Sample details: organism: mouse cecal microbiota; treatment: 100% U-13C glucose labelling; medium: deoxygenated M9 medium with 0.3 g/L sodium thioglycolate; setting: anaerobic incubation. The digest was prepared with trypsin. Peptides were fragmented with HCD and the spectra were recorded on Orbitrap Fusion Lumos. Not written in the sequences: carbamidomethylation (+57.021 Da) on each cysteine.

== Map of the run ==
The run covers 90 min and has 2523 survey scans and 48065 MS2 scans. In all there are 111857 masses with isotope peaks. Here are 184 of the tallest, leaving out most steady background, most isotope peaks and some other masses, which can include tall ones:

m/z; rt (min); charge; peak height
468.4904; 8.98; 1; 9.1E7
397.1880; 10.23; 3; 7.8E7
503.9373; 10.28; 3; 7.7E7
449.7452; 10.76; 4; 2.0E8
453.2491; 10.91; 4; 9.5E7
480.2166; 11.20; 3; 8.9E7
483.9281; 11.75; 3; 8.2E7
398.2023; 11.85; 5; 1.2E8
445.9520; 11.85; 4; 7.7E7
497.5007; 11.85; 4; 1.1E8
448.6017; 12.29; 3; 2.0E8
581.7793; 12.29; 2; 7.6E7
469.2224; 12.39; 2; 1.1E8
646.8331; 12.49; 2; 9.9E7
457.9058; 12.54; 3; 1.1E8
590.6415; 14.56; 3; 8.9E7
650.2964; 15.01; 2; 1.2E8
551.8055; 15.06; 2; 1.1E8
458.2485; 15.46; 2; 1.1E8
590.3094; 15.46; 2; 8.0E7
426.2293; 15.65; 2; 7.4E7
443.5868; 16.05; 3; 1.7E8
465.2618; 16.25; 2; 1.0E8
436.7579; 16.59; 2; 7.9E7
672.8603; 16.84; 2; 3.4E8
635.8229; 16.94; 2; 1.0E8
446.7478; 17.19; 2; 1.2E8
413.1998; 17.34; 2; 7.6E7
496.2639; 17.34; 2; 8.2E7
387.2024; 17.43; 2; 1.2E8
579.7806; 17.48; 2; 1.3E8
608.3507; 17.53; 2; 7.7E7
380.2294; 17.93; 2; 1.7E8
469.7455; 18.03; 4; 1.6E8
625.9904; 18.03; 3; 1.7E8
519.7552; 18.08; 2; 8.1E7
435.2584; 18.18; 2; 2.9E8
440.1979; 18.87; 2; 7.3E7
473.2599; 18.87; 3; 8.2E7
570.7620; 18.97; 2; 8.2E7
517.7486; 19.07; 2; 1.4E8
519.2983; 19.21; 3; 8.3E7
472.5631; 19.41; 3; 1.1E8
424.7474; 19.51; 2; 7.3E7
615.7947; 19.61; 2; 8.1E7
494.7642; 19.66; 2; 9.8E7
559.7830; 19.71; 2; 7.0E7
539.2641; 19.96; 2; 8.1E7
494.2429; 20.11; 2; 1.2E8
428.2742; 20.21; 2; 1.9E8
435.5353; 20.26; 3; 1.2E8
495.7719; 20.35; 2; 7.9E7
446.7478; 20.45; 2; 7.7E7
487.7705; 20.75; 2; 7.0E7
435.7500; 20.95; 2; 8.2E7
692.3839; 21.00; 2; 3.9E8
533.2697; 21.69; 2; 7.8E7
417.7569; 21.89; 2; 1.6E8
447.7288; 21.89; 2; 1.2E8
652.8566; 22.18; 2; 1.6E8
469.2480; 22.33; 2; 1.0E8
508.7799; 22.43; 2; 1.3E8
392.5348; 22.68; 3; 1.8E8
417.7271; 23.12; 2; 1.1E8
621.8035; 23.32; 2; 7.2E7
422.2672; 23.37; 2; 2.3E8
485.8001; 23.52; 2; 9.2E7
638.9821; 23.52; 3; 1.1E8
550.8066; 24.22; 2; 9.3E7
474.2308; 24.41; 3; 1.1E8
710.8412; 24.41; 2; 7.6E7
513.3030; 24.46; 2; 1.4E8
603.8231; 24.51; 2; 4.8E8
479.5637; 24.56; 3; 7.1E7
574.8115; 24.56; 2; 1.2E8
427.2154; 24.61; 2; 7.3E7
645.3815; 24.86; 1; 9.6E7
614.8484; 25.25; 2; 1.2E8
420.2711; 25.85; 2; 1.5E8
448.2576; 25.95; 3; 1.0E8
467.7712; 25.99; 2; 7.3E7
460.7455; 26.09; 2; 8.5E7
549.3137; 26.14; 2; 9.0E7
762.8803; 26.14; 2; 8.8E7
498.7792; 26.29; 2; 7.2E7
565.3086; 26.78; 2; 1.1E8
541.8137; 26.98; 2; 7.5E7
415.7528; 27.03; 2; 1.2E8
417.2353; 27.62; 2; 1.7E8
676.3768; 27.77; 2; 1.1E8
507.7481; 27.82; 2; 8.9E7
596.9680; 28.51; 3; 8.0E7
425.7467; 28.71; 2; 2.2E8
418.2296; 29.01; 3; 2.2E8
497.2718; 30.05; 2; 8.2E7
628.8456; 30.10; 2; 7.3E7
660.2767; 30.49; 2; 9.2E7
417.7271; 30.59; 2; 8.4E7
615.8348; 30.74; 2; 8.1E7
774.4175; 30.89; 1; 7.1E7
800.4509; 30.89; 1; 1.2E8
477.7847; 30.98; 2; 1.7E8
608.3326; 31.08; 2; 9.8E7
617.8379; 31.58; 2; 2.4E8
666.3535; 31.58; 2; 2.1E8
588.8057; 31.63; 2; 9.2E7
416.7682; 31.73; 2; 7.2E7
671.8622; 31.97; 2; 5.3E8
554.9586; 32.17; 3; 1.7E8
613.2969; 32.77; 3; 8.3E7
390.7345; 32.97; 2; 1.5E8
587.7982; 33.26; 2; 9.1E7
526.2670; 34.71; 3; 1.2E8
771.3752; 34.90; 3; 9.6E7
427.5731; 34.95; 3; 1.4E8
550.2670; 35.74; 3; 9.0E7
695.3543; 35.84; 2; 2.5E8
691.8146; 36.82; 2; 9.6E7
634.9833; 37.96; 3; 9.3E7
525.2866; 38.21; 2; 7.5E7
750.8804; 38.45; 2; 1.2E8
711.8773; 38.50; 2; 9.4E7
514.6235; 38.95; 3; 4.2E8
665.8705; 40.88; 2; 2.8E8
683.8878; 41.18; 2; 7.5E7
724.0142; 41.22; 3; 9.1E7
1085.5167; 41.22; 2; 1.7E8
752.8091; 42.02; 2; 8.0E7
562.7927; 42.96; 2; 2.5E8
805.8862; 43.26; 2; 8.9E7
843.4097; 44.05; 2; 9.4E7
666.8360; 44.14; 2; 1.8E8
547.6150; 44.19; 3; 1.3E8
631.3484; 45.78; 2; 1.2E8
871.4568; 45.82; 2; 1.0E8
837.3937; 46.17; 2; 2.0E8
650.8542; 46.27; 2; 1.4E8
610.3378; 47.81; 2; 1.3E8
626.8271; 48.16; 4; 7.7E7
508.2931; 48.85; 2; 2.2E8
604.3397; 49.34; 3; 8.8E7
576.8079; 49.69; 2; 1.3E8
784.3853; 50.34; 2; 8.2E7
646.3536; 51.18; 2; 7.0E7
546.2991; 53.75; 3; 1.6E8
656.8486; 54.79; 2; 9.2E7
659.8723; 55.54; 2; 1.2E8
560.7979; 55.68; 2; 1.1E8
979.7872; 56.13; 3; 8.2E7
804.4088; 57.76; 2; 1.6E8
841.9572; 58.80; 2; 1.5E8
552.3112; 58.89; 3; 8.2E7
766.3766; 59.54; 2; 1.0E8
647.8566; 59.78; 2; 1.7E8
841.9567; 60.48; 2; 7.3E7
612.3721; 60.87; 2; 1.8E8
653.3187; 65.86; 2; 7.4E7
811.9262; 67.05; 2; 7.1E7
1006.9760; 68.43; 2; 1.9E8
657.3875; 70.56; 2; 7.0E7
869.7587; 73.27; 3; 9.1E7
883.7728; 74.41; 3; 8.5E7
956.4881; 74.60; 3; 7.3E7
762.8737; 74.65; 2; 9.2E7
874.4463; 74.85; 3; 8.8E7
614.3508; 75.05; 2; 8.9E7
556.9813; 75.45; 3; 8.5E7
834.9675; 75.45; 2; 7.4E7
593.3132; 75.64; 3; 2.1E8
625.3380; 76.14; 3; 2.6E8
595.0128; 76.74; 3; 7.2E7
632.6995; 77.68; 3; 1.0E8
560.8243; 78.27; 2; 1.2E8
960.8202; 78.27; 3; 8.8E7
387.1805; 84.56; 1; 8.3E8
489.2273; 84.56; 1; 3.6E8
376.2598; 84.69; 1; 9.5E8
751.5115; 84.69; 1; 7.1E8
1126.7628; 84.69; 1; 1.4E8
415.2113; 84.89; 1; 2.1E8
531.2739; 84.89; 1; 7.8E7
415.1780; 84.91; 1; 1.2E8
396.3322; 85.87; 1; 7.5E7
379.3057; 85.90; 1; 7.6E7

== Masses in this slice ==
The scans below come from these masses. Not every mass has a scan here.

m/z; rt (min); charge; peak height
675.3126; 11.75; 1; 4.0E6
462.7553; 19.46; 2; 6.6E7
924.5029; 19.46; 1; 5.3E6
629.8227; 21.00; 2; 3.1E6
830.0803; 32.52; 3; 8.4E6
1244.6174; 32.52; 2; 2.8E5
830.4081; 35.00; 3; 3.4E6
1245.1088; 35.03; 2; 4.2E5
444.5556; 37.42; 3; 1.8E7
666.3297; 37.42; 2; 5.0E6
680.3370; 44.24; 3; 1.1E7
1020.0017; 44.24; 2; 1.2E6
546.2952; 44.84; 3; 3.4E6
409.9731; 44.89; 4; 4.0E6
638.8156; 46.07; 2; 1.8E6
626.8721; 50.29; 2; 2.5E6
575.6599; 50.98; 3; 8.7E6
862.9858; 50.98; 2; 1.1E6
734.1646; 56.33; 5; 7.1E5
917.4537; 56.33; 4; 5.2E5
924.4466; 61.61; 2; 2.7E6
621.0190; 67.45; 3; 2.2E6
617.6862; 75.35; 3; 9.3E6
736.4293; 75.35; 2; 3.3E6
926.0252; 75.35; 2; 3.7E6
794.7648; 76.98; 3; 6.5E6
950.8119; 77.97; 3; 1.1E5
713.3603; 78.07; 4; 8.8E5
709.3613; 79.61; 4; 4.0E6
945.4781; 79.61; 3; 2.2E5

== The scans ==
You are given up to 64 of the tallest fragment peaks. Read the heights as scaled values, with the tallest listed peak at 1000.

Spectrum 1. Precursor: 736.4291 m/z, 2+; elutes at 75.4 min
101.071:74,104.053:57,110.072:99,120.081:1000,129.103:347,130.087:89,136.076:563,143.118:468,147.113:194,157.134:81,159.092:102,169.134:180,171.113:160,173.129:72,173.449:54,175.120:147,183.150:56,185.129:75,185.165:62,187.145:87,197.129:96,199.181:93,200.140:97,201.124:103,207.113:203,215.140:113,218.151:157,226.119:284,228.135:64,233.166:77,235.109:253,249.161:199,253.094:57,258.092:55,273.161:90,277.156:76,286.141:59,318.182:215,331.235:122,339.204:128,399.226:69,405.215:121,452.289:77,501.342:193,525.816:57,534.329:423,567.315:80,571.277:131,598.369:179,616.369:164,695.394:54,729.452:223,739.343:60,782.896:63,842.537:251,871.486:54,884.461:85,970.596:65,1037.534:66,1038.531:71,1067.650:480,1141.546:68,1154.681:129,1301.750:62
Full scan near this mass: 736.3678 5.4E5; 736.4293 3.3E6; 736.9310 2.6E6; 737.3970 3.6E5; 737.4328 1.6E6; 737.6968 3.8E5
Matched peaks: F immonium 120.081 | y10 1067.650 | a2 143.118 | y10^2+ 534.329 | y1-H2O 129.103 | int. PQ 226.119 | int. FS 235.109 | y8 842.537 | y7 729.452 | b3 318.182 | int. FS-CO 207.113 | y1 147.113 | y5 501.342 | y6 616.369 | b2 171.113 | y2 218.151 | y11 1154.681 | int. PQL 339.204 | y3 331.235 | b4 405.215 | y2-NH3 201.124 | y2-H2O 200.140 | y1-NH3 130.087 | int. IA-CO 157.134 | int. PQLID 567.315 | int. PQLI 452.289 | int. IA 185.129 | Q immonium 101.071 | int. LIDG 399.226 | y9 970.596 | y12 1301.750 | int. IDG 286.141 | y10-NH3^2+ 525.816
Best match: GIFSPQLIDGIIAK, confident

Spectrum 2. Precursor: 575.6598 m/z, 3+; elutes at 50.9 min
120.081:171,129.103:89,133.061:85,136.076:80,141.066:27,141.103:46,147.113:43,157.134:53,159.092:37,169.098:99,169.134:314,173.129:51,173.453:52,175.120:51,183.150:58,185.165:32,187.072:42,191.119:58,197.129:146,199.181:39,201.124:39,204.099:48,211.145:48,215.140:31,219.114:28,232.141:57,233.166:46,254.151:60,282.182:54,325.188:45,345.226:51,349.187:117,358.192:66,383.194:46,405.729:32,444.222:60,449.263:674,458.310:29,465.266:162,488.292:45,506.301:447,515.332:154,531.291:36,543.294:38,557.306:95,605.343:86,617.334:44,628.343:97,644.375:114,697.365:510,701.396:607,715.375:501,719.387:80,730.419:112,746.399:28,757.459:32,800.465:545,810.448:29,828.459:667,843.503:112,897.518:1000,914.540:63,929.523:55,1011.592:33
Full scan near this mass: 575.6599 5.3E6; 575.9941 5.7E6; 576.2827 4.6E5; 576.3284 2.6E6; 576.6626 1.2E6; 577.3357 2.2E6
Matched peaks: y9 897.518 | y9^2+ 449.263 | b8 828.459 | y7 701.396 | y8 800.465 | b7-H2O 697.365 | b7 715.375 | int. PV-CO 169.134 | y5 515.332 | int. PV 197.129 | b7-H2O^2+ 349.187 | y6 644.375 | b6 628.343 | b5 557.306 | b7^2+ 358.192 | b4 444.222 | int. PVG 254.151 | int. IP-CO 183.150 | y2 232.141 | y3 345.226 | int. SI-CO 173.129 | y1 175.120 | int. IP 211.145 | int. PVGE 383.194 | int. GE 187.072 | int. SI 201.124 | b8-H2O^2+ 405.729 | b8-H2O 810.448 | y4 458.310
Best match: RTGEIASIPVGEGLLGR, confident

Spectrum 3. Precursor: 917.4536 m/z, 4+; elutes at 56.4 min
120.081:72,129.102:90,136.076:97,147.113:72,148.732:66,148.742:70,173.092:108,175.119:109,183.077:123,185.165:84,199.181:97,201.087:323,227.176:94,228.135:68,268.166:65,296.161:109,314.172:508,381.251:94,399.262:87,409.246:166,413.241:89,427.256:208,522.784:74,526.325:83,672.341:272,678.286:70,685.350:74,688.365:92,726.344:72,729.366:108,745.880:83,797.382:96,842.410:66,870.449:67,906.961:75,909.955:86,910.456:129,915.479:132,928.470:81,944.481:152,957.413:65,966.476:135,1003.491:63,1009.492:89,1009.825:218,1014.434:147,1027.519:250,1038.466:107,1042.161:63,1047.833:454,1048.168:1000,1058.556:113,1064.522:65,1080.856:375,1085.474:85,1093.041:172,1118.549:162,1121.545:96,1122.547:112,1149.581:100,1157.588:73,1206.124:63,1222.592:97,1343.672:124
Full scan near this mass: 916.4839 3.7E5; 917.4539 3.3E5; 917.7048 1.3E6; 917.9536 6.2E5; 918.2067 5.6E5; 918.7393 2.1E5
Matched peaks: y27^3+ 13C 1048.168 | b3 314.172 | y27^3+ 1047.833 | y28^3+ 1080.856 | b2 201.087 | y12^2+ 672.341 | y18^2+ 1027.519 | y26^3+ 13C 1009.825 | b4 427.256 | y19^2+ 1093.041 | b4-H2O 409.246 | y29^3+ 1118.549 | y25^3+ 966.476 | y12 1343.672 | b2-H2O 183.077 | b3-H2O 296.161 | y1 175.119 | a2 173.092 | y20^2+ 1149.581 | int. LL-CO 199.181 | int. LL 227.176 | y26^3+ 1009.492 | a4 399.262 | b5 526.325 | y9^2+ 522.784 | y18^3+ 685.350 | F immonium 120.081 | y21^2+ 1206.124
Best match: EALLVDEDQNELIMPKDEQIPSDSFHKGDVVR, probable

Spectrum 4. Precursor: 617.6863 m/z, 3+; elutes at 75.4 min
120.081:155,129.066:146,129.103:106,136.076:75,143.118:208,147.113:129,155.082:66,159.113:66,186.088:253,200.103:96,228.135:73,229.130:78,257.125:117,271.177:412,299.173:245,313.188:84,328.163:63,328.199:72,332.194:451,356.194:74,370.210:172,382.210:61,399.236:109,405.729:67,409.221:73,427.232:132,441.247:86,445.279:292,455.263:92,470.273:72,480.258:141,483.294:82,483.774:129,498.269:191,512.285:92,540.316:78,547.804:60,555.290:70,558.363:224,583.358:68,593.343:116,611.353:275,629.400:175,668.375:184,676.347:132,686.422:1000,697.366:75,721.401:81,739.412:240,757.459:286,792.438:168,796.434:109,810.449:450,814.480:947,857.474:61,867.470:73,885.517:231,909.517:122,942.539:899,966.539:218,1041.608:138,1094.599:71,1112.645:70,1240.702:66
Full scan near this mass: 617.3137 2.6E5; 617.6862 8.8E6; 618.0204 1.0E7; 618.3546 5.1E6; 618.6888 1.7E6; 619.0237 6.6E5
Matched peaks: y7 686.422 | y9 814.480 | y11 942.539 | y3 332.194 | b11 810.449 | a4 271.177 | y4 445.279 | y8 757.459 | b8 611.353 | b3 186.088 | b4 299.173 | b10 739.412 | y10 885.517 | y5 558.363 | b13 966.539 | b7 498.269 | b9 668.375 | y6 629.400 | b11-H2O 792.438 | b2 129.066 | b7-H2O 480.258 | y12 1041.608 | b6 427.232 | y1 147.113 | b12 909.517 | int. GAGA 257.125 | b8-H2O 593.343 | a6 399.236 | y1-H2O 129.103 | int. GAA 200.103 | int. IGAA 313.188 | b10-H2O 721.401 | b5 356.194 | b6-H2O 409.221 | int. GIG 228.135 | a5 328.199 | a7 470.273 | b15 1094.599 | y13 1112.645 | a8 583.358 | y15 1240.702
Best match: GAGIGAAIGAAVGAGAGALIGQK, confident

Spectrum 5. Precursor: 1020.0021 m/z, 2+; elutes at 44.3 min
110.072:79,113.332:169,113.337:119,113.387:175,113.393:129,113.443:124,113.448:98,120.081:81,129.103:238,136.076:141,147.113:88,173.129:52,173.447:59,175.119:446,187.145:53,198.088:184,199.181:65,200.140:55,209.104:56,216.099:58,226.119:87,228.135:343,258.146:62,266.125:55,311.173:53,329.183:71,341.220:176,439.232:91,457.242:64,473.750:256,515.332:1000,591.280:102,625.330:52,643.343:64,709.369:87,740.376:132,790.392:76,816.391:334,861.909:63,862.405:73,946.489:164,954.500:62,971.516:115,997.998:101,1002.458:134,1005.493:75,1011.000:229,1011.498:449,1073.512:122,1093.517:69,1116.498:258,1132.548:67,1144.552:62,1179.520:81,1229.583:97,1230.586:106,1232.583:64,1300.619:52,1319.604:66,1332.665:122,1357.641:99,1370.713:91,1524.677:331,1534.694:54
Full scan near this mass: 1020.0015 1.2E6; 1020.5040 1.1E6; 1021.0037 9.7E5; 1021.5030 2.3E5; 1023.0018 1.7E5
Matched peaks: y5 515.332 | parent-NH3^2+ 1011.498 | y1 175.119 | b2 228.135 | b14 1524.677 | parent-H2O^2+ 1011.000 | int. SGA-H2O 198.088 | b3 341.220 | y8 946.489 | F immonium 120.081 | y7 790.392 | b11 1093.517 | y12-NH3 1319.604 | int. SGA 216.099 | a2 200.140 | y15-NH3 1534.694
Best match: INIFSGASTSDRCDGVLAR, probable

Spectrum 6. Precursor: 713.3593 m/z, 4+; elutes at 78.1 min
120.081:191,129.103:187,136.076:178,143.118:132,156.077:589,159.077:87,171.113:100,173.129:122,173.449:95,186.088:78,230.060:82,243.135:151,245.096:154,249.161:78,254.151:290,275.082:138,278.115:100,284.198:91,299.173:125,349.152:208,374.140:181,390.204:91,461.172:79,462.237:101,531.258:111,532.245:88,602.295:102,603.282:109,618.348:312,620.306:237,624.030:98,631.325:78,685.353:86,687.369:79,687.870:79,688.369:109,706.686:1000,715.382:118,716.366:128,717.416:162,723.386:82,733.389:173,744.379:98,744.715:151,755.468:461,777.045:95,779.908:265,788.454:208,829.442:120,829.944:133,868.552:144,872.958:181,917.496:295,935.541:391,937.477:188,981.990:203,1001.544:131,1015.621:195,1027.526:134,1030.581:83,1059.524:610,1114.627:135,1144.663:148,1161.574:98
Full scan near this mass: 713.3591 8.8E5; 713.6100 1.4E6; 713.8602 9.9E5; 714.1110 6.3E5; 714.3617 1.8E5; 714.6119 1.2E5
Matched peaks: y19^3+ 706.686 | y19^2+ 1059.524 | y1 156.077 | b3-H2O 254.151 | y14^2+ 779.908 | b6 620.306 | int. YNA 349.152 | F immonium 120.081 | y17^2+ 937.477 | int. PM[Oxidation]E 374.140 | y16^2+ 872.958 | Y immonium 136.076 | b7 733.389 | int. PM[Oxidation] 245.096 | y20^3+ 13C 744.715 | y19-CH4SO^2+ 1027.526 | y15^2+ 13C 829.944 | int. VA-CO 143.118 | b7-NH3 716.366 | int. NAL 299.173 | y15^2+ 829.442 | b7-H2O 715.382 | b5-H2O 531.258 | b6-NH3 603.282 | y12^2+ 13C2 688.369 | b6-H2O 602.295 | int. LYNA 462.237 | int. VA 171.113 | int. YN 278.115 | y10 1161.574 | y20^3+ 744.379 | int. ALV 284.198 | b5-NH3 532.245 | b2 159.077 | int. PM[Oxidation]ES 461.172 | y12^2+ 13C 687.870 | y12^2+ 687.369 | y5 631.325 | int. NA 186.088
Best match: ASLYNALPM[Oxidation]ESVNALVAAMKEFEAKH, probable

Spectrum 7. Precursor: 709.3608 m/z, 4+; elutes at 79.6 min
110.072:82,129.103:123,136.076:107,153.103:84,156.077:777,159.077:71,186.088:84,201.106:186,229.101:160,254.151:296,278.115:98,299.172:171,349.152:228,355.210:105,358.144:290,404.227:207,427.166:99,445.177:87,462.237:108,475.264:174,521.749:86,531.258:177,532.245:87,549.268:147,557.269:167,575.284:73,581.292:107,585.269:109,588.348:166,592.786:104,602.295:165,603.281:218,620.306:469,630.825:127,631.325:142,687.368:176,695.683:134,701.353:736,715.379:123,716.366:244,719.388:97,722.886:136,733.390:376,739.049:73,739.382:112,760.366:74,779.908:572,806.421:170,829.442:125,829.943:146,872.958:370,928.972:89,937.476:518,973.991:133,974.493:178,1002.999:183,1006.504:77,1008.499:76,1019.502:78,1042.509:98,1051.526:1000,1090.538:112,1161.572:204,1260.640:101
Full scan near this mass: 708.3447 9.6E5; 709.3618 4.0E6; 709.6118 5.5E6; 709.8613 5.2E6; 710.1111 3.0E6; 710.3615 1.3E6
Relative to scan 6, this peptide measures about 15.99 Da lighter. Shared peaks include that scan's y1, y5, y10, y12^2+, y14^2+, y15^2+, y16^2+ and y17^2+. Shifted by that mass, divided by the ion's charge: scan 6's y19^2+ to 1051.526, y19^3+ to 701.353, y20^3+ to 739.049.
Matched peaks: y19^2+ 1051.526 | y1 156.077 | y19^3+ 701.353 | y14^2+ 779.908 | y17^2+ 937.476 | b6 620.306 | b7 733.390 | y16^2+ 872.958 | b3-H2O 254.151 | int. PME 358.144 | b7-NH3 716.366 | int. YNA 349.152 | b6-NH3 603.281 | y10 1161.572 | int. PM-CO 201.106 | y18^2+ 1002.999 | b5-H2O 531.258 | y12^2+ 687.368 | int. NAL 299.172 | b6-H2O 602.295 | int. PM 229.101 | b5 549.268 | y15^2+ 13C 829.943 | y5 631.325 | y13^2+ 722.886 | y11^2+ 630.825 | y15^2+ 829.442 | b7-H2O 715.379 | y20^3+ 13C 739.382 | int. LYNA 462.237 | Y immonium 136.076 | y10^2+ 581.292 | y3 355.210 | y11 1260.640 | int. YN 278.115 | y17-NH3^2+ 928.972 | int. PMES 445.177 | b5-NH3 532.245 | int. NA 186.088 | H immonium 110.072 | y8 1019.502 | y6 760.366 | y20^3+ 739.049 | b2 159.077
Best match: ASLYNALPMESVNALVAAMKEFEAKH, confident

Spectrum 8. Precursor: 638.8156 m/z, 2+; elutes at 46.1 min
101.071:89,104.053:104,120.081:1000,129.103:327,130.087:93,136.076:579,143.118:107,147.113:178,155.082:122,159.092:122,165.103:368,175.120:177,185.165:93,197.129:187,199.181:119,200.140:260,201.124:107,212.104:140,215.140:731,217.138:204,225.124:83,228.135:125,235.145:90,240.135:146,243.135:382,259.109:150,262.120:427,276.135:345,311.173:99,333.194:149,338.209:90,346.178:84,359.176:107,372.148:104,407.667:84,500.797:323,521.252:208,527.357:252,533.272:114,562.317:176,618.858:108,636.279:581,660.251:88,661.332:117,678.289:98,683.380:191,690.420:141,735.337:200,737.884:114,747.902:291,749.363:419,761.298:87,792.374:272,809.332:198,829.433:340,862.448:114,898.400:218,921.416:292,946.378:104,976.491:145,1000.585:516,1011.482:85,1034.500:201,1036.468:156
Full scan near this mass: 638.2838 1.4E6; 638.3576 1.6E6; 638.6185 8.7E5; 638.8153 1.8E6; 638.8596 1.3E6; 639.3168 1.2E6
Matched peaks: a2 215.140 | b2 243.135 | y1-H2O 129.103 | y7 921.416 | y6 792.374 | y8 1034.500 | y1 147.113 | y2 333.194 | W immonium 159.092 | y5 661.332 | y4 533.272 | M immonium 104.053 | y1-NH3 130.087 | b3-H2O 338.209 | Q immonium 101.071 | b2-H2O 225.124
Best match: EIIEMQAEWK, confident

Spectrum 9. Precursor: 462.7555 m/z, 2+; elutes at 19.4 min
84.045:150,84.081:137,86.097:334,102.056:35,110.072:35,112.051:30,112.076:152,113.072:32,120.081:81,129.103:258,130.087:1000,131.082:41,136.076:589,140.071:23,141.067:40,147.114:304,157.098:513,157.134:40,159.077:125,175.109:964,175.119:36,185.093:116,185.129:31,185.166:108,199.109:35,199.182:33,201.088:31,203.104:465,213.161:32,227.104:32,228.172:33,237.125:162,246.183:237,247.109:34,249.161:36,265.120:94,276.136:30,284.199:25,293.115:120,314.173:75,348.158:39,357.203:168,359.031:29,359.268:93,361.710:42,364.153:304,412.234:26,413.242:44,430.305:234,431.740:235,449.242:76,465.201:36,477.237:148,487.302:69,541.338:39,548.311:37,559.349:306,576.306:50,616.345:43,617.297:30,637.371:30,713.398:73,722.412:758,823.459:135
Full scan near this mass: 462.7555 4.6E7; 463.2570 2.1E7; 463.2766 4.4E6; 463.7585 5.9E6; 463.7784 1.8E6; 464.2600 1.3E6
Matched peaks: y1-NH3 130.087 | a2 175.109 | y6 722.412 | Y immonium 136.076 | b2 203.104 | L/I immonium 86.097 | y5 559.349 | y1 147.114 | int. YEA 364.153 | y1-H2O 129.103 | y2 246.183 | y4 430.305 | int. TY-CO 237.125 | E-H2O immonium 84.045 | int. YEAL 477.237 | K-NH3 immonium 84.081 | y7 823.459 | int. YE 293.115 | b2-H2O 185.093 | int. LV-CO 185.166 | int. TY 265.120 | y3 359.268 | int. EAL 314.173 | int. EALV 413.242 | y6^2+ 361.710 | int. AL-CO 157.134 | y5-H2O 541.338 | b3-H2O 348.158 | int. TYEA 465.201 | E immonium 102.056 | int. TY-H2O 247.109 | y2-H2O 228.172 | int. LV 213.161 | int. AL 185.129 | int. EA 201.088 | y7^2+ 412.234 | int. ALV 284.199
Best match: TTYEALVK, confident

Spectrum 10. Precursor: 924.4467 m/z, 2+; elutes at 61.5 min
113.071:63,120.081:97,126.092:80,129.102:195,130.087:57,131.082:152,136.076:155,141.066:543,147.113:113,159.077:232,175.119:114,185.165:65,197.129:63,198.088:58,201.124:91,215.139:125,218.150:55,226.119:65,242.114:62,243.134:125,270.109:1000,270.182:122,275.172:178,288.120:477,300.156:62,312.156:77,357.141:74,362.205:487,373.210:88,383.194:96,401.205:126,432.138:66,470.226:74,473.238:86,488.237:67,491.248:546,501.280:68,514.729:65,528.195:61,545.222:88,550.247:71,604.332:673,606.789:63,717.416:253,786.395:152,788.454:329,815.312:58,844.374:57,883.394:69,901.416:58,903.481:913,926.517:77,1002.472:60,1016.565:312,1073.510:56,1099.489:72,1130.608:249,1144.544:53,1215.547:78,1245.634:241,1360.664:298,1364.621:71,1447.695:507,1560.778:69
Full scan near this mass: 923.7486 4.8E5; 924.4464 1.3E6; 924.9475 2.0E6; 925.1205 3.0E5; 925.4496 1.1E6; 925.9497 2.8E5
Matched peaks: b3-H2O 270.109 | y9 903.481 | y6 604.332 | y5 491.248 | b2-H2O 141.066 | y14 1447.695 | y4 362.205 | b3 288.120 | y8 788.454 | y10 1016.565 | y13 1360.664 | y7 717.416 | y11 1130.608 | y12 1245.634 | b2 159.077 | y1-H2O 129.102 | y3 275.172 | a2 131.082 | b4 401.205 | int. EL-CO 215.139 | int. EL 243.134 | y1 147.113 | b4-H2O 383.194 | y2-NH3 201.124 | a4 373.210 | y5-H2O 473.238 | b5-H2O 470.226 | y15 1560.778 | b5 488.237 | int. SDDN 432.138 | int. IDA 300.156 | b8-NH3 815.312 | y1-NH3 130.087 | y2 218.150
Best match: GTELSDDNIDAIIESGAK, confident

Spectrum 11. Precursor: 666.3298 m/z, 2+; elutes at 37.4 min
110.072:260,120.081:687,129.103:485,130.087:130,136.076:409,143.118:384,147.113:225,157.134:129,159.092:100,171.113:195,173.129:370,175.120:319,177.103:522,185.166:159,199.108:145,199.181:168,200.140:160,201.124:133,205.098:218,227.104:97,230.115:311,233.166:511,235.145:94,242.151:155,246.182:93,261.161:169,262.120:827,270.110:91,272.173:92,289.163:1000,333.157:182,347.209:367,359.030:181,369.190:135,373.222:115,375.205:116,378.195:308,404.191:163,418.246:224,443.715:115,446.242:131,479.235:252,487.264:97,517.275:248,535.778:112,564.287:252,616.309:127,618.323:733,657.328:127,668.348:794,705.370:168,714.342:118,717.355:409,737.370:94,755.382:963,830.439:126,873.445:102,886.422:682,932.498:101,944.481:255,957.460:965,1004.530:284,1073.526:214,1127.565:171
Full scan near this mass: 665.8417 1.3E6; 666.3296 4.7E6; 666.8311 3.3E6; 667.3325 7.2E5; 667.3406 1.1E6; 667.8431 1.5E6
Matched peaks: y3 289.163 | y9 957.460 | y7 755.382 | b3 262.120 | y6 618.323 | F immonium 120.081 | y8 886.422 | a2 177.103 | int. GI-CO 143.118 | a4 347.209 | y1 175.120 | y7^2+ 378.195 | H immonium 110.072 | y9^2+ 479.235 | y11^2+ 564.287 | y5 517.275 | a5 418.246 | b2 205.098 | int. GI 171.113 | y11 1127.565 | y4 404.191 | int. GIA 242.151 | y7-H2O^2+ 369.190 | b5 446.242 | parent-H2O^2+ 657.328 | b7 714.342 | b4 375.205 | y8^2+ 443.715 | y10^2+ 535.778 | y7-H2O 737.370
Best match: GFGIAMHTLDGGR, confident

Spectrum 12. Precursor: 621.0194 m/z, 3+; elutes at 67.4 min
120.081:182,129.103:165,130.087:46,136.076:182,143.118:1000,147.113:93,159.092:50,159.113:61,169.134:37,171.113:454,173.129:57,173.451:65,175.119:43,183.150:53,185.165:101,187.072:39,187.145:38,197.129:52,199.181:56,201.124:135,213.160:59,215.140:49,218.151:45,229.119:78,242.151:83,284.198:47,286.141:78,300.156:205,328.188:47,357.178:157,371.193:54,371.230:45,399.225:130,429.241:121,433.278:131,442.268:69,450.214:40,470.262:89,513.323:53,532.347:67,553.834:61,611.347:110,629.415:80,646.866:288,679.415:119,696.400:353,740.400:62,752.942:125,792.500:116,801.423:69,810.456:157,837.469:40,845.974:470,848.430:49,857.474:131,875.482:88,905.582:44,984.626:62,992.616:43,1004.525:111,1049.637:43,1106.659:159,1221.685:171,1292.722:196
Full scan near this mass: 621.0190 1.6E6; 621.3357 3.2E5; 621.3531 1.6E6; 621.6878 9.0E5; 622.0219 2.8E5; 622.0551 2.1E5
Matched peaks: -
Best match: none found

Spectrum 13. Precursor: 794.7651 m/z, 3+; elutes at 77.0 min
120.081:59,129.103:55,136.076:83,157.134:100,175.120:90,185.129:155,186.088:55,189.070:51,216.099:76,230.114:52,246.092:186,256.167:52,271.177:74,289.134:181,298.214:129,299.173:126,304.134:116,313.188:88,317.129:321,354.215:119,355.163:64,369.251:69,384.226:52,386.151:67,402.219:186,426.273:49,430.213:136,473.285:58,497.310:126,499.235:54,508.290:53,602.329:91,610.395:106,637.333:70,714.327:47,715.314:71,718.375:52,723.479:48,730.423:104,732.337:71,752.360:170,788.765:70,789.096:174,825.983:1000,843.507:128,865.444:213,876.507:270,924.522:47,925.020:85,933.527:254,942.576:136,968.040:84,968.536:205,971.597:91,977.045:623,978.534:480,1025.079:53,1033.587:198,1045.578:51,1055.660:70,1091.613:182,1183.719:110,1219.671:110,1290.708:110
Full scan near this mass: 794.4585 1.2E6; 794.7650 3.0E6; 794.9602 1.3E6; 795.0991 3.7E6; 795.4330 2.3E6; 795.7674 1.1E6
Matched peaks: y16^2+ 825.983 | y19^2+ 977.045 | b4 317.129 | y17^2+ 876.507 | y18^2+ 933.527 | y19-NH3^2+ 968.536 | y20^2+ 1033.587 | b3 246.092 | a5 402.219 | a4 289.134 | parent-NH3^3+ 789.096 | int. AL 185.129 | b5 430.213 | y8 942.576 | y7 843.507 | int. ALN 299.173 | y11 1183.719 | y6 730.423 | int. AL-CO 157.134 | y5 602.329 | y1 175.120 | y18-NH3^2+ 925.020 | y19-H2O^2+ 968.040 | int. NT 216.099 | b8 732.337 | b8-NH3 715.314 | parent-H2O^3+ 788.765 | y9 1055.660 | int. PAAD 355.163 | y4 473.285 | int. GGA 186.088 | b6-H2O 499.235 | y20-NH3^2+ 1025.079 | b2 189.070 | b8-H2O 714.327 | y18-H2O^2+ 924.522
Best match: MGGALSNTPAADLGAIVIKEALNR, confident

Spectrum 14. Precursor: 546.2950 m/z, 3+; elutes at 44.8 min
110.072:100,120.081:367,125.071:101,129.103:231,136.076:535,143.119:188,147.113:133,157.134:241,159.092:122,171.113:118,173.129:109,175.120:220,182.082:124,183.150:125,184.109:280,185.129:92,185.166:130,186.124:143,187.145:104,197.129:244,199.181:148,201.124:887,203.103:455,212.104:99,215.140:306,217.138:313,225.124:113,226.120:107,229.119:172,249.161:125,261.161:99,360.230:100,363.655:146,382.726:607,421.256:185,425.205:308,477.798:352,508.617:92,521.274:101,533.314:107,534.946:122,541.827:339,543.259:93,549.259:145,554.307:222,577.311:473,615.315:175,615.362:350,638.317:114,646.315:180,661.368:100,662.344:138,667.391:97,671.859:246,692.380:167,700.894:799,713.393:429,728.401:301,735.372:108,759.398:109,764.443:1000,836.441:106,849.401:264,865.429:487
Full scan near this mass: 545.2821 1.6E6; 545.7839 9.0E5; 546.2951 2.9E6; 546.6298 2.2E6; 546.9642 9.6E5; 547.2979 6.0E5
Matched peaks: y6 764.443 | y6^2+ 382.726 | y11^2+ 713.393 | a2 184.109 | y4 554.307 | y1 175.120 | int. PPQWH 646.315 | int. PQWH 549.259 | int. PQWHI 662.344 | W immonium 159.092 | int. PPQWHI 759.398 | H immonium 110.072 | b2 212.104 | y5 667.391
Best match: NPPQWHIPIELHR, probable

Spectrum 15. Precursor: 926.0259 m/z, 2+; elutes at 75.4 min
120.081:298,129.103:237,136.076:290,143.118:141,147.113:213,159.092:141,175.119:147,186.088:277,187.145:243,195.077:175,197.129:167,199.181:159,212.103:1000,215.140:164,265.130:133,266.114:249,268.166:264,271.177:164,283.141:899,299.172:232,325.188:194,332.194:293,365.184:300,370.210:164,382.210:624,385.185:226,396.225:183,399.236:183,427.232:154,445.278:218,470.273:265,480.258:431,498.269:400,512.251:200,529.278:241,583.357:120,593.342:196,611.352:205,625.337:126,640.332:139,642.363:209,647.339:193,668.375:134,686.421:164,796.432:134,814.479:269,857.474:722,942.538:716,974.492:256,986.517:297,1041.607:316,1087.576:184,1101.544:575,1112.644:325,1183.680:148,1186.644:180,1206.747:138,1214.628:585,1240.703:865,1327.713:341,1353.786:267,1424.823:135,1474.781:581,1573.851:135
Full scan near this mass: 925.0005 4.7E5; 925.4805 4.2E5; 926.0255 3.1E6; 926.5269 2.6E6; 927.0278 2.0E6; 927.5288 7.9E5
Same neutral mass as scan 4, at another charge and at about the same time. Recurring here: that scan's y3, y4, y7, y9, y11, y12, y13 and y15.
Matched peaks: y15 1240.703 | y11 942.538 | b7-H2O 480.258 | b7 498.269 | y13 1112.644 | y12 1041.607 | y3 332.194 | b3 186.088 | y9 814.479 | y16 1353.786 | a7 470.273 | y1-H2O 129.103 | b4 299.172 | y4 445.278 | y1 147.113 | b8 611.352 | b8-H2O 593.342 | a6 399.236 | y7 686.421 | a4 271.177 | b6 427.232 | y14 1183.680 | y17 1424.823 | b9 668.375 | a8 583.357
Best match: GAGIGAAIGAAVGAGAGALIGQK, confident

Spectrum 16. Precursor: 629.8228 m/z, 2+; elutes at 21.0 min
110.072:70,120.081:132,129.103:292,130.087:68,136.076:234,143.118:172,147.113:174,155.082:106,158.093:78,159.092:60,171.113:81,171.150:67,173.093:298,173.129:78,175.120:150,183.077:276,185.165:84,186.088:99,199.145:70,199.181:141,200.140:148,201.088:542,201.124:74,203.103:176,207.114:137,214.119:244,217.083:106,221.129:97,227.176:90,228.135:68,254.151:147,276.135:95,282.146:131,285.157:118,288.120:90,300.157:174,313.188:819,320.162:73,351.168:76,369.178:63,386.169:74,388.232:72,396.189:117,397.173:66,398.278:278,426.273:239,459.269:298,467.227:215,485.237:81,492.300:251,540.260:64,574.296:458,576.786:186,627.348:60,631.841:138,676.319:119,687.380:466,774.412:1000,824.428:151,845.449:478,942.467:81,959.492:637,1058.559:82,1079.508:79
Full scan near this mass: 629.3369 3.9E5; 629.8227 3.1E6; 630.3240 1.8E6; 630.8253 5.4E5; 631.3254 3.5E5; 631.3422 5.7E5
Matched peaks: y7 774.412 | y9 959.492 | b2 201.088 | y8 845.449 | y6 687.380 | y5 574.296 | y4 459.269 | a2 173.093 | b2-H2O 183.077 | int. VN 214.119 | b5-H2O 467.227 | b3 300.157 | int. AV-CO 143.118 | y1 175.120 | b3-H2O 282.146 | int. AVN 285.157 | b4-H2O 396.189 | int. NA 186.088 | y10 1058.559 | b5 485.237 | y9-NH3 942.467 | int. AV 171.113 | int. SL-CO 173.129 | y1-NH3 158.093 | int. SL 201.124 | y3 388.232 | b4-NH3 397.173
Best match: EAVNASLDANVR, confident

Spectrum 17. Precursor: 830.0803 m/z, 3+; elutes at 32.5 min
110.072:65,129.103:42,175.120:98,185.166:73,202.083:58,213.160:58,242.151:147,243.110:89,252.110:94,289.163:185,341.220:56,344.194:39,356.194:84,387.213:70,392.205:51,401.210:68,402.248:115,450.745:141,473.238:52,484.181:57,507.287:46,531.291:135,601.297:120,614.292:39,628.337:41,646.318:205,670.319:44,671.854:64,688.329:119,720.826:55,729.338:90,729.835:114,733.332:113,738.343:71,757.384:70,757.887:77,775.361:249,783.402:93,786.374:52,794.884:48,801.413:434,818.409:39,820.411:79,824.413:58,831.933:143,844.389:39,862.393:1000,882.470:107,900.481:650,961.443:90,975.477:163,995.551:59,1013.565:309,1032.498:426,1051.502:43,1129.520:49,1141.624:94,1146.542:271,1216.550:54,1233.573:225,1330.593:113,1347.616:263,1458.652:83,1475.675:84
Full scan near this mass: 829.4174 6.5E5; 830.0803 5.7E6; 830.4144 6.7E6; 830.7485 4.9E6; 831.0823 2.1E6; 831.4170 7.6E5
Matched peaks: y7 862.393 | b9 900.481 | b8 801.413 | y9 1032.498 | b10 1013.565 | y10 1146.542 | y12 1347.616 | y6 775.361 | y11 1233.573 | y5 646.318 | y2 289.163 | y8 975.477 | int. IQ 242.151 | b9^2+ 450.745 | y4 531.291 | b6 601.297 | b7 688.329 | y3 402.248 | y13-NH3^2+ 729.835 | y12-NH3 1330.593 | b9-H2O 882.470 | y1 175.120 | b11 1141.624 | b8-H2O 783.402 | y13-H2O^2+ 729.338 | int. QN 243.110 | int. IQN 356.194 | y13 1475.675 | y13-NH3 1458.652 | b15^2+ 13C 757.887 | int. IV-CO 185.166 | y13^2+ 738.343 | b15^2+ 757.384 | b8^2+ 401.210 | b13^2+ 671.854 | b10-H2O 995.551 | int. IV 213.160 | int. NS 202.083 | parent-NH3^3+ 824.413 | int. VIQ 341.220 | y11-NH3 1216.550 | b5 473.238 | y14-NH3^2+ 786.374 | b8-H2O^2+ 392.205 | y10-NH3 1129.520 | y14^2+ 794.884 | b10^2+ 507.287 | b7-H2O 670.319 | b12^2+ 628.337 | y7-H2O 844.389 | b4 344.194
Best match: ASGKEQSIVIQNSNGLSEDEINR, confident

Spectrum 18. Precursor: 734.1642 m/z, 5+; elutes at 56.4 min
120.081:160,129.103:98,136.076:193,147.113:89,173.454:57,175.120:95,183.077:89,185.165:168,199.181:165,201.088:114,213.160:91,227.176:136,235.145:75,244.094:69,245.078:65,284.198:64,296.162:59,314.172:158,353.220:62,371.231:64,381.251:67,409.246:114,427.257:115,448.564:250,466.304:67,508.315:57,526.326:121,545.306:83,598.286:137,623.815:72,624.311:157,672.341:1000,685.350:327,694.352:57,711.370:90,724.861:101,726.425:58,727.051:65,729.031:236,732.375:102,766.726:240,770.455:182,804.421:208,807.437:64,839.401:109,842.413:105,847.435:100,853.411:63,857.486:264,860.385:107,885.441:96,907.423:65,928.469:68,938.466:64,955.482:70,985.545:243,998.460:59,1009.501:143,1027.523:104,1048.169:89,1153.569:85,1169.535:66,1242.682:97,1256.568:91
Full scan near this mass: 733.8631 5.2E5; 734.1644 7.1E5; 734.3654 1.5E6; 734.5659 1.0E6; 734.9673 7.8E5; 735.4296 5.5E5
Same neutral mass as scan 3, in a different charge state and at about the same time. Recurring here: that scan's b3, b4, b5, y1, y12^2+, y18^2+, y18^3+ and y26^3+.
Matched peaks: y12^2+ 672.341 | y18^3+ 685.350 | y12^3+ 448.564 | y20^3+ 766.726 | y19^3+ 729.031 | y21^3+ 804.421 | int. LV-CO 185.165 | int. LL-CO 199.181 | F immonium 120.081 | b3 314.172 | y26^3+ 1009.501 | int. PKDEQ 598.286 | int. LL 227.176 | b5 526.326 | b4 427.257 | b4-H2O 409.246 | b2 201.088 | y18^2+ 1027.523 | y22^3+ 847.435 | y23^3+ 885.441 | y1 175.120 | b11 1256.568 | int. LV 213.160 | int. PKDEQI 711.370 | b2-H2O 183.077 | b20-H2O^2+ 1153.569 | y5 545.306 | y11^2+ 623.815 | int. DQ 244.094 | int. DE 245.078 | b3-H2O 296.162 | b5-H2O 508.315
Best match: EALLVDEDQNELIMPKDEQIPSDSFHKGDVVR, probable

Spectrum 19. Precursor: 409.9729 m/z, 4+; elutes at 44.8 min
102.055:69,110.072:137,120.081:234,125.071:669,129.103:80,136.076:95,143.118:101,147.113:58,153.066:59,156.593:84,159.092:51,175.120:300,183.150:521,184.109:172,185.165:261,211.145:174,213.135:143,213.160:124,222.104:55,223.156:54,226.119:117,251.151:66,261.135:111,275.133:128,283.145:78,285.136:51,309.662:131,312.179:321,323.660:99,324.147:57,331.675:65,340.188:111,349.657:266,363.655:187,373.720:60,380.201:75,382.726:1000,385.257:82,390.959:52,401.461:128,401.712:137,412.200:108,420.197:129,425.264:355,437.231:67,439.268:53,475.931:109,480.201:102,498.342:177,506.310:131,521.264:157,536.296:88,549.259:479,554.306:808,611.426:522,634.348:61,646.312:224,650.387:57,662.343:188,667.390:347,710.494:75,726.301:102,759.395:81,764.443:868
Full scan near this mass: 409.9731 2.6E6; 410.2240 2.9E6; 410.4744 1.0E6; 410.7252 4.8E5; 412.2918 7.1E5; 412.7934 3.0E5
Same neutral mass as scan 14, in a different charge state and at about the same time. Recurring here: that scan's y1, y4, y5, y6 and y6^2+.
Matched peaks: y6^2+ 382.726 | y6 764.443 | y4 554.306 | int. IP-CO 183.150 | int. PQWH 549.259 | y3 425.264 | y5 667.390 | y2 312.179 | y1 175.120 | int. PPQWH 646.312 | int. PQWHI 662.343 | int. IP 211.145 | a2 184.109 | y3^2+ 213.135 | H immonium 110.072 | int. PQ 226.119 | int. PIE 340.188 | y11^3+ 475.931 | int. PQW 412.200 | y4-H2O 536.296 | y2^2+ 156.593 | int. PPQWHI 759.395 | E immonium 102.055 | int. WHI 437.231 | int. HI 251.151 | y6-H2O^2+ 373.720 | int. WH 324.147 | int. HI-CO 223.156 | y7^2+ 439.268 | W immonium 159.092
Best match: NPPQWHIPIELHR, confident

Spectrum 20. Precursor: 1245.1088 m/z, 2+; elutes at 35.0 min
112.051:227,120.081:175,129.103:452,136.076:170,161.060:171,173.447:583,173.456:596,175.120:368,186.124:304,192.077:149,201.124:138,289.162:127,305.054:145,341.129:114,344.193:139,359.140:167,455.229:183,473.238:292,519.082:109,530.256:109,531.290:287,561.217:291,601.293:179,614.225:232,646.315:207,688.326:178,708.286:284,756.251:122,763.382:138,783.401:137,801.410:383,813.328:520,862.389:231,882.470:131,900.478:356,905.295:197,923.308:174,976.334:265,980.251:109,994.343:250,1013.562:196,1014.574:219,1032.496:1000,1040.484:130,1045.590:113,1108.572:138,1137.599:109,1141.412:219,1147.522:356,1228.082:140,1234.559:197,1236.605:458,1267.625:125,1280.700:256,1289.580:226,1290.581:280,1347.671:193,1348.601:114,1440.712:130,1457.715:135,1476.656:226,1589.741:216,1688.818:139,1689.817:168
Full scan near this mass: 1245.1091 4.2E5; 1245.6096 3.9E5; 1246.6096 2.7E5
Relative to scan 17, the neutral mass is about 0.98 Da heavier. Recurring here: that scan's b9, b10, y1, y2, y4, y5, y7 and y9. Shifted by that mass: scan 17's y10 to 1147.522, y11 to 1234.559, y12 to 1348.601, y13 to 1476.656.
Matched peaks: y9 1032.496 | parent-NH3^2+ 1236.605 | b8 801.410 | y1 175.120 | b9 900.478 | y10 1147.522 | int. GK 186.124 | b5 473.238 | y4 531.290 | y7 862.389 | y13 1476.656 | b10 13C 1014.574 | y14 1589.741 | y5 646.315 | y11 1234.559 | b10 1013.562 | b5-H2O 455.229 | b6 601.293 | b7 688.326 | y15 13C 1689.817 | y15 1688.818 | b4 344.193 | int. SI 201.124 | b8-H2O 783.401 | b14 1457.715 | b9-H2O 882.470 | y2 289.162 | y12 1348.601
Best match: ASGKEQSIVIQNSN[Deamidated]GLSEDEINR, confident

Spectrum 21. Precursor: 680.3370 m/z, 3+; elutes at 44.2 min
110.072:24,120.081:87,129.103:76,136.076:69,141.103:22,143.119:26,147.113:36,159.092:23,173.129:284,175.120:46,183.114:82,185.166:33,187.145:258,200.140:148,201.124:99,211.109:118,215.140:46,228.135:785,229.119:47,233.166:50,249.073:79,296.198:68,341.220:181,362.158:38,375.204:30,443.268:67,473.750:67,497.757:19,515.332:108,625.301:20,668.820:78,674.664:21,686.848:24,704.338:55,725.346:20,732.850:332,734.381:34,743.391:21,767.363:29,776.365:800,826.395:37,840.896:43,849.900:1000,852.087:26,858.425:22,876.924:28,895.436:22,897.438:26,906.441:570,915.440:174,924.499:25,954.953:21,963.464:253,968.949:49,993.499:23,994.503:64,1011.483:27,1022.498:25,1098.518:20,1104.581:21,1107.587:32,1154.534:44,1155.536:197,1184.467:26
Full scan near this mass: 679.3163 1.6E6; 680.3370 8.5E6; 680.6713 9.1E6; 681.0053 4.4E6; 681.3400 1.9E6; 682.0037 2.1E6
The same neutral mass as scan 5, in a different charge state and at about the same time. The peaks in common include that scan's b2, b3, y1 and y5.
Matched peaks: y16^2+ 849.900 | y15^2+ 776.365 | b2 228.135 | y17^2+ 906.441 | y14^2+ 732.850 | y18^2+ 963.464 | b3 341.220 | a2 200.140 | b2-NH3 211.109 | y5 515.332 | F immonium 120.081 | y12^2+ 668.820 | y8^2+ 473.750 | y13^2+ 704.338 | y1 175.120 | b16^2+ 840.896 | int. NIF 375.204 | y15-H2O^2+ 767.363 | b17^2+ 897.438 | y18-NH3^2+ 954.953 | parent-NH3^3+ 674.664
Best match: INIFSGASTSDRCDGVLAR, confident

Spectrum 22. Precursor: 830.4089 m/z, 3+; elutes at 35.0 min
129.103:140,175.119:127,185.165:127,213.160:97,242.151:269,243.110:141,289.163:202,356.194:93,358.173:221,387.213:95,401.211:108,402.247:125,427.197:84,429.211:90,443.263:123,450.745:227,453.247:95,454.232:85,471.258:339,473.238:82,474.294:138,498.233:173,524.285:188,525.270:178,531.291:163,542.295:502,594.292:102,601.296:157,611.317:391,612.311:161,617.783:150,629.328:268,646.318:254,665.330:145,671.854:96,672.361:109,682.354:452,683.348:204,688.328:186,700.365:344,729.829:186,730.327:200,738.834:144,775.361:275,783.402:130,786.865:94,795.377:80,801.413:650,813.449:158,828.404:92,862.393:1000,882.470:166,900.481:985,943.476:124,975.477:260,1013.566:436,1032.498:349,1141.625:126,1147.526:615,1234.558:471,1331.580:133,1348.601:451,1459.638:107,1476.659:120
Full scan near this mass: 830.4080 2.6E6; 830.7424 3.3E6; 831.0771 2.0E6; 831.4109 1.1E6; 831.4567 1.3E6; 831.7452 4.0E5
Same neutral mass as scan 20, in a different charge state and at about the same time. Shared peaks include that scan's y4, y5, y7, y9, y10, y11, y12 and y13.
Matched peaks: y7 862.393 | b9 900.481 | b8 801.413 | y10 1147.526 | y11 1234.558 | y12 1348.601 | b10 1013.566 | y9 1032.498 | y6 775.361 | int. IQ 242.151 | y8 975.477 | y5 646.318 | b9^2+ 450.745 | y2 289.163 | y13-NH3^2+ 730.327 | b7 688.328 | y13-H2O^2+ 729.829 | b9-H2O 882.470 | y4 531.291 | b6 601.296 | y11^2+ 617.783 | y13^2+ 738.834 | int. QN 243.110 | y12-NH3 1331.580 | b8-H2O 783.402 | int. IV-CO 185.165 | y1 175.119 | b11 1141.625 | y3 402.247 | y13 1476.659 | b13^2+ 13C 672.361 | b8^2+ 401.211 | y13-NH3 1459.638 | int. IV 213.160 | b13^2+ 671.854 | y14-NH3^2+ 786.865 | int. IQN 356.194 | b5 473.238 | y14^2+ 795.377
Best match: ASGKEQSIVIQNSN[Deamidated]GLSEDEINR, confident

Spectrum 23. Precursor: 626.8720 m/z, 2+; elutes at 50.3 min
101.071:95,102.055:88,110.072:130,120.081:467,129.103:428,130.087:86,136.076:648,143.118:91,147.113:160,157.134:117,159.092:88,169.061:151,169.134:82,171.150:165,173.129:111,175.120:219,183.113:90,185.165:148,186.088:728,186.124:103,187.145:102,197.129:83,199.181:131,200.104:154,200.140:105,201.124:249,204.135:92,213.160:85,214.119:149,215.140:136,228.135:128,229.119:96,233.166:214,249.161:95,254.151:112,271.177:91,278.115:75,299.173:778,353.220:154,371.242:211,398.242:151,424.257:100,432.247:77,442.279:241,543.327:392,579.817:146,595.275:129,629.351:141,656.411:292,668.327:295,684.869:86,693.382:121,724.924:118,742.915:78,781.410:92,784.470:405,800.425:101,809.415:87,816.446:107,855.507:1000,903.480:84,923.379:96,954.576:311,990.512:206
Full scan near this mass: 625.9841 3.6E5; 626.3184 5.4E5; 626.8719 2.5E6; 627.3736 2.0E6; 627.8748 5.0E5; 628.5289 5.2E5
Matched peaks: y8 855.507 | b3 299.173 | b2 186.088 | y7 784.470 | y5 543.327 | y9 954.576 | y6 656.411 | y4 442.279 | y1 175.120 | y3 371.242 | int. AQ 200.104 | b2-NH3 169.061 | b4 398.242 | int. LV-CO 185.165 | int. LT 215.140 | int. NL 228.135 | int. NL-CO 200.140 | int. LT-CO 187.145 | Q immonium 101.071 | a3 271.177 | int. LV 213.160 | int. PV 197.129 | int. PV-CO 169.134
Best match: ANLVAQLTAPVR, confident

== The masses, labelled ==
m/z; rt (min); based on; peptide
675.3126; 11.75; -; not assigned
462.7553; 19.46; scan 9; TTYEALVK
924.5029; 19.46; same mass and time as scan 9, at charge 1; TTYEALVK
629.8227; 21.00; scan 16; EAVNASLDANVR
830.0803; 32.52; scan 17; ASGKEQSIVIQNSNGLSEDEINR
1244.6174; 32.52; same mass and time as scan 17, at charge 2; ASGKEQSIVIQNSNGLSEDEINR
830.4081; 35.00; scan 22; ASGKEQSIVIQNSN[Deamidated]GLSEDEINR
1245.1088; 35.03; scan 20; ASGKEQSIVIQNSN[Deamidated]GLSEDEINR
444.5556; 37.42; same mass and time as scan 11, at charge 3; GFGIAMHTLDGGR
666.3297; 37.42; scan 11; GFGIAMHTLDGGR
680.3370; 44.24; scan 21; INIFSGASTSDRCDGVLAR
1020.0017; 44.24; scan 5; INIFSGASTSDRCDGVLAR
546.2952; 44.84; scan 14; NPPQWHIPIELHR
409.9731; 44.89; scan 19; NPPQWHIPIELHR
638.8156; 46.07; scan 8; EIIEMQAEWK
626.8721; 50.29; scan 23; ANLVAQLTAPVR
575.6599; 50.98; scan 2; RTGEIASIPVGEGLLGR
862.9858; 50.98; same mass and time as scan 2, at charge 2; RTGEIASIPVGEGLLGR
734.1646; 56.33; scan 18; EALLVDEDQNELIMPKDEQIPSDSFHKGDVVR
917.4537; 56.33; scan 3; EALLVDEDQNELIMPKDEQIPSDSFHKGDVVR
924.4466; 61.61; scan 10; GTELSDDNIDAIIESGAK
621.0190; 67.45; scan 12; not assigned
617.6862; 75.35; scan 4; GAGIGAAIGAAVGAGAGALIGQK
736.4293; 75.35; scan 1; GIFSPQLIDGIIAK
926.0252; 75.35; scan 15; GAGIGAAIGAAVGAGAGALIGQK
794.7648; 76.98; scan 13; MGGALSNTPAADLGAIVIKEALNR
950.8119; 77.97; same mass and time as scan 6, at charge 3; ASLYNALPM[Oxidation]ESVNALVAAMKEFEAKH
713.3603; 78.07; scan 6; ASLYNALPM[Oxidation]ESVNALVAAMKEFEAKH
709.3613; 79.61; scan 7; ASLYNALPMESVNALVAAMKEFEAKH
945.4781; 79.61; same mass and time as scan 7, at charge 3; ASLYNALPMESVNALVAAMKEFEAKH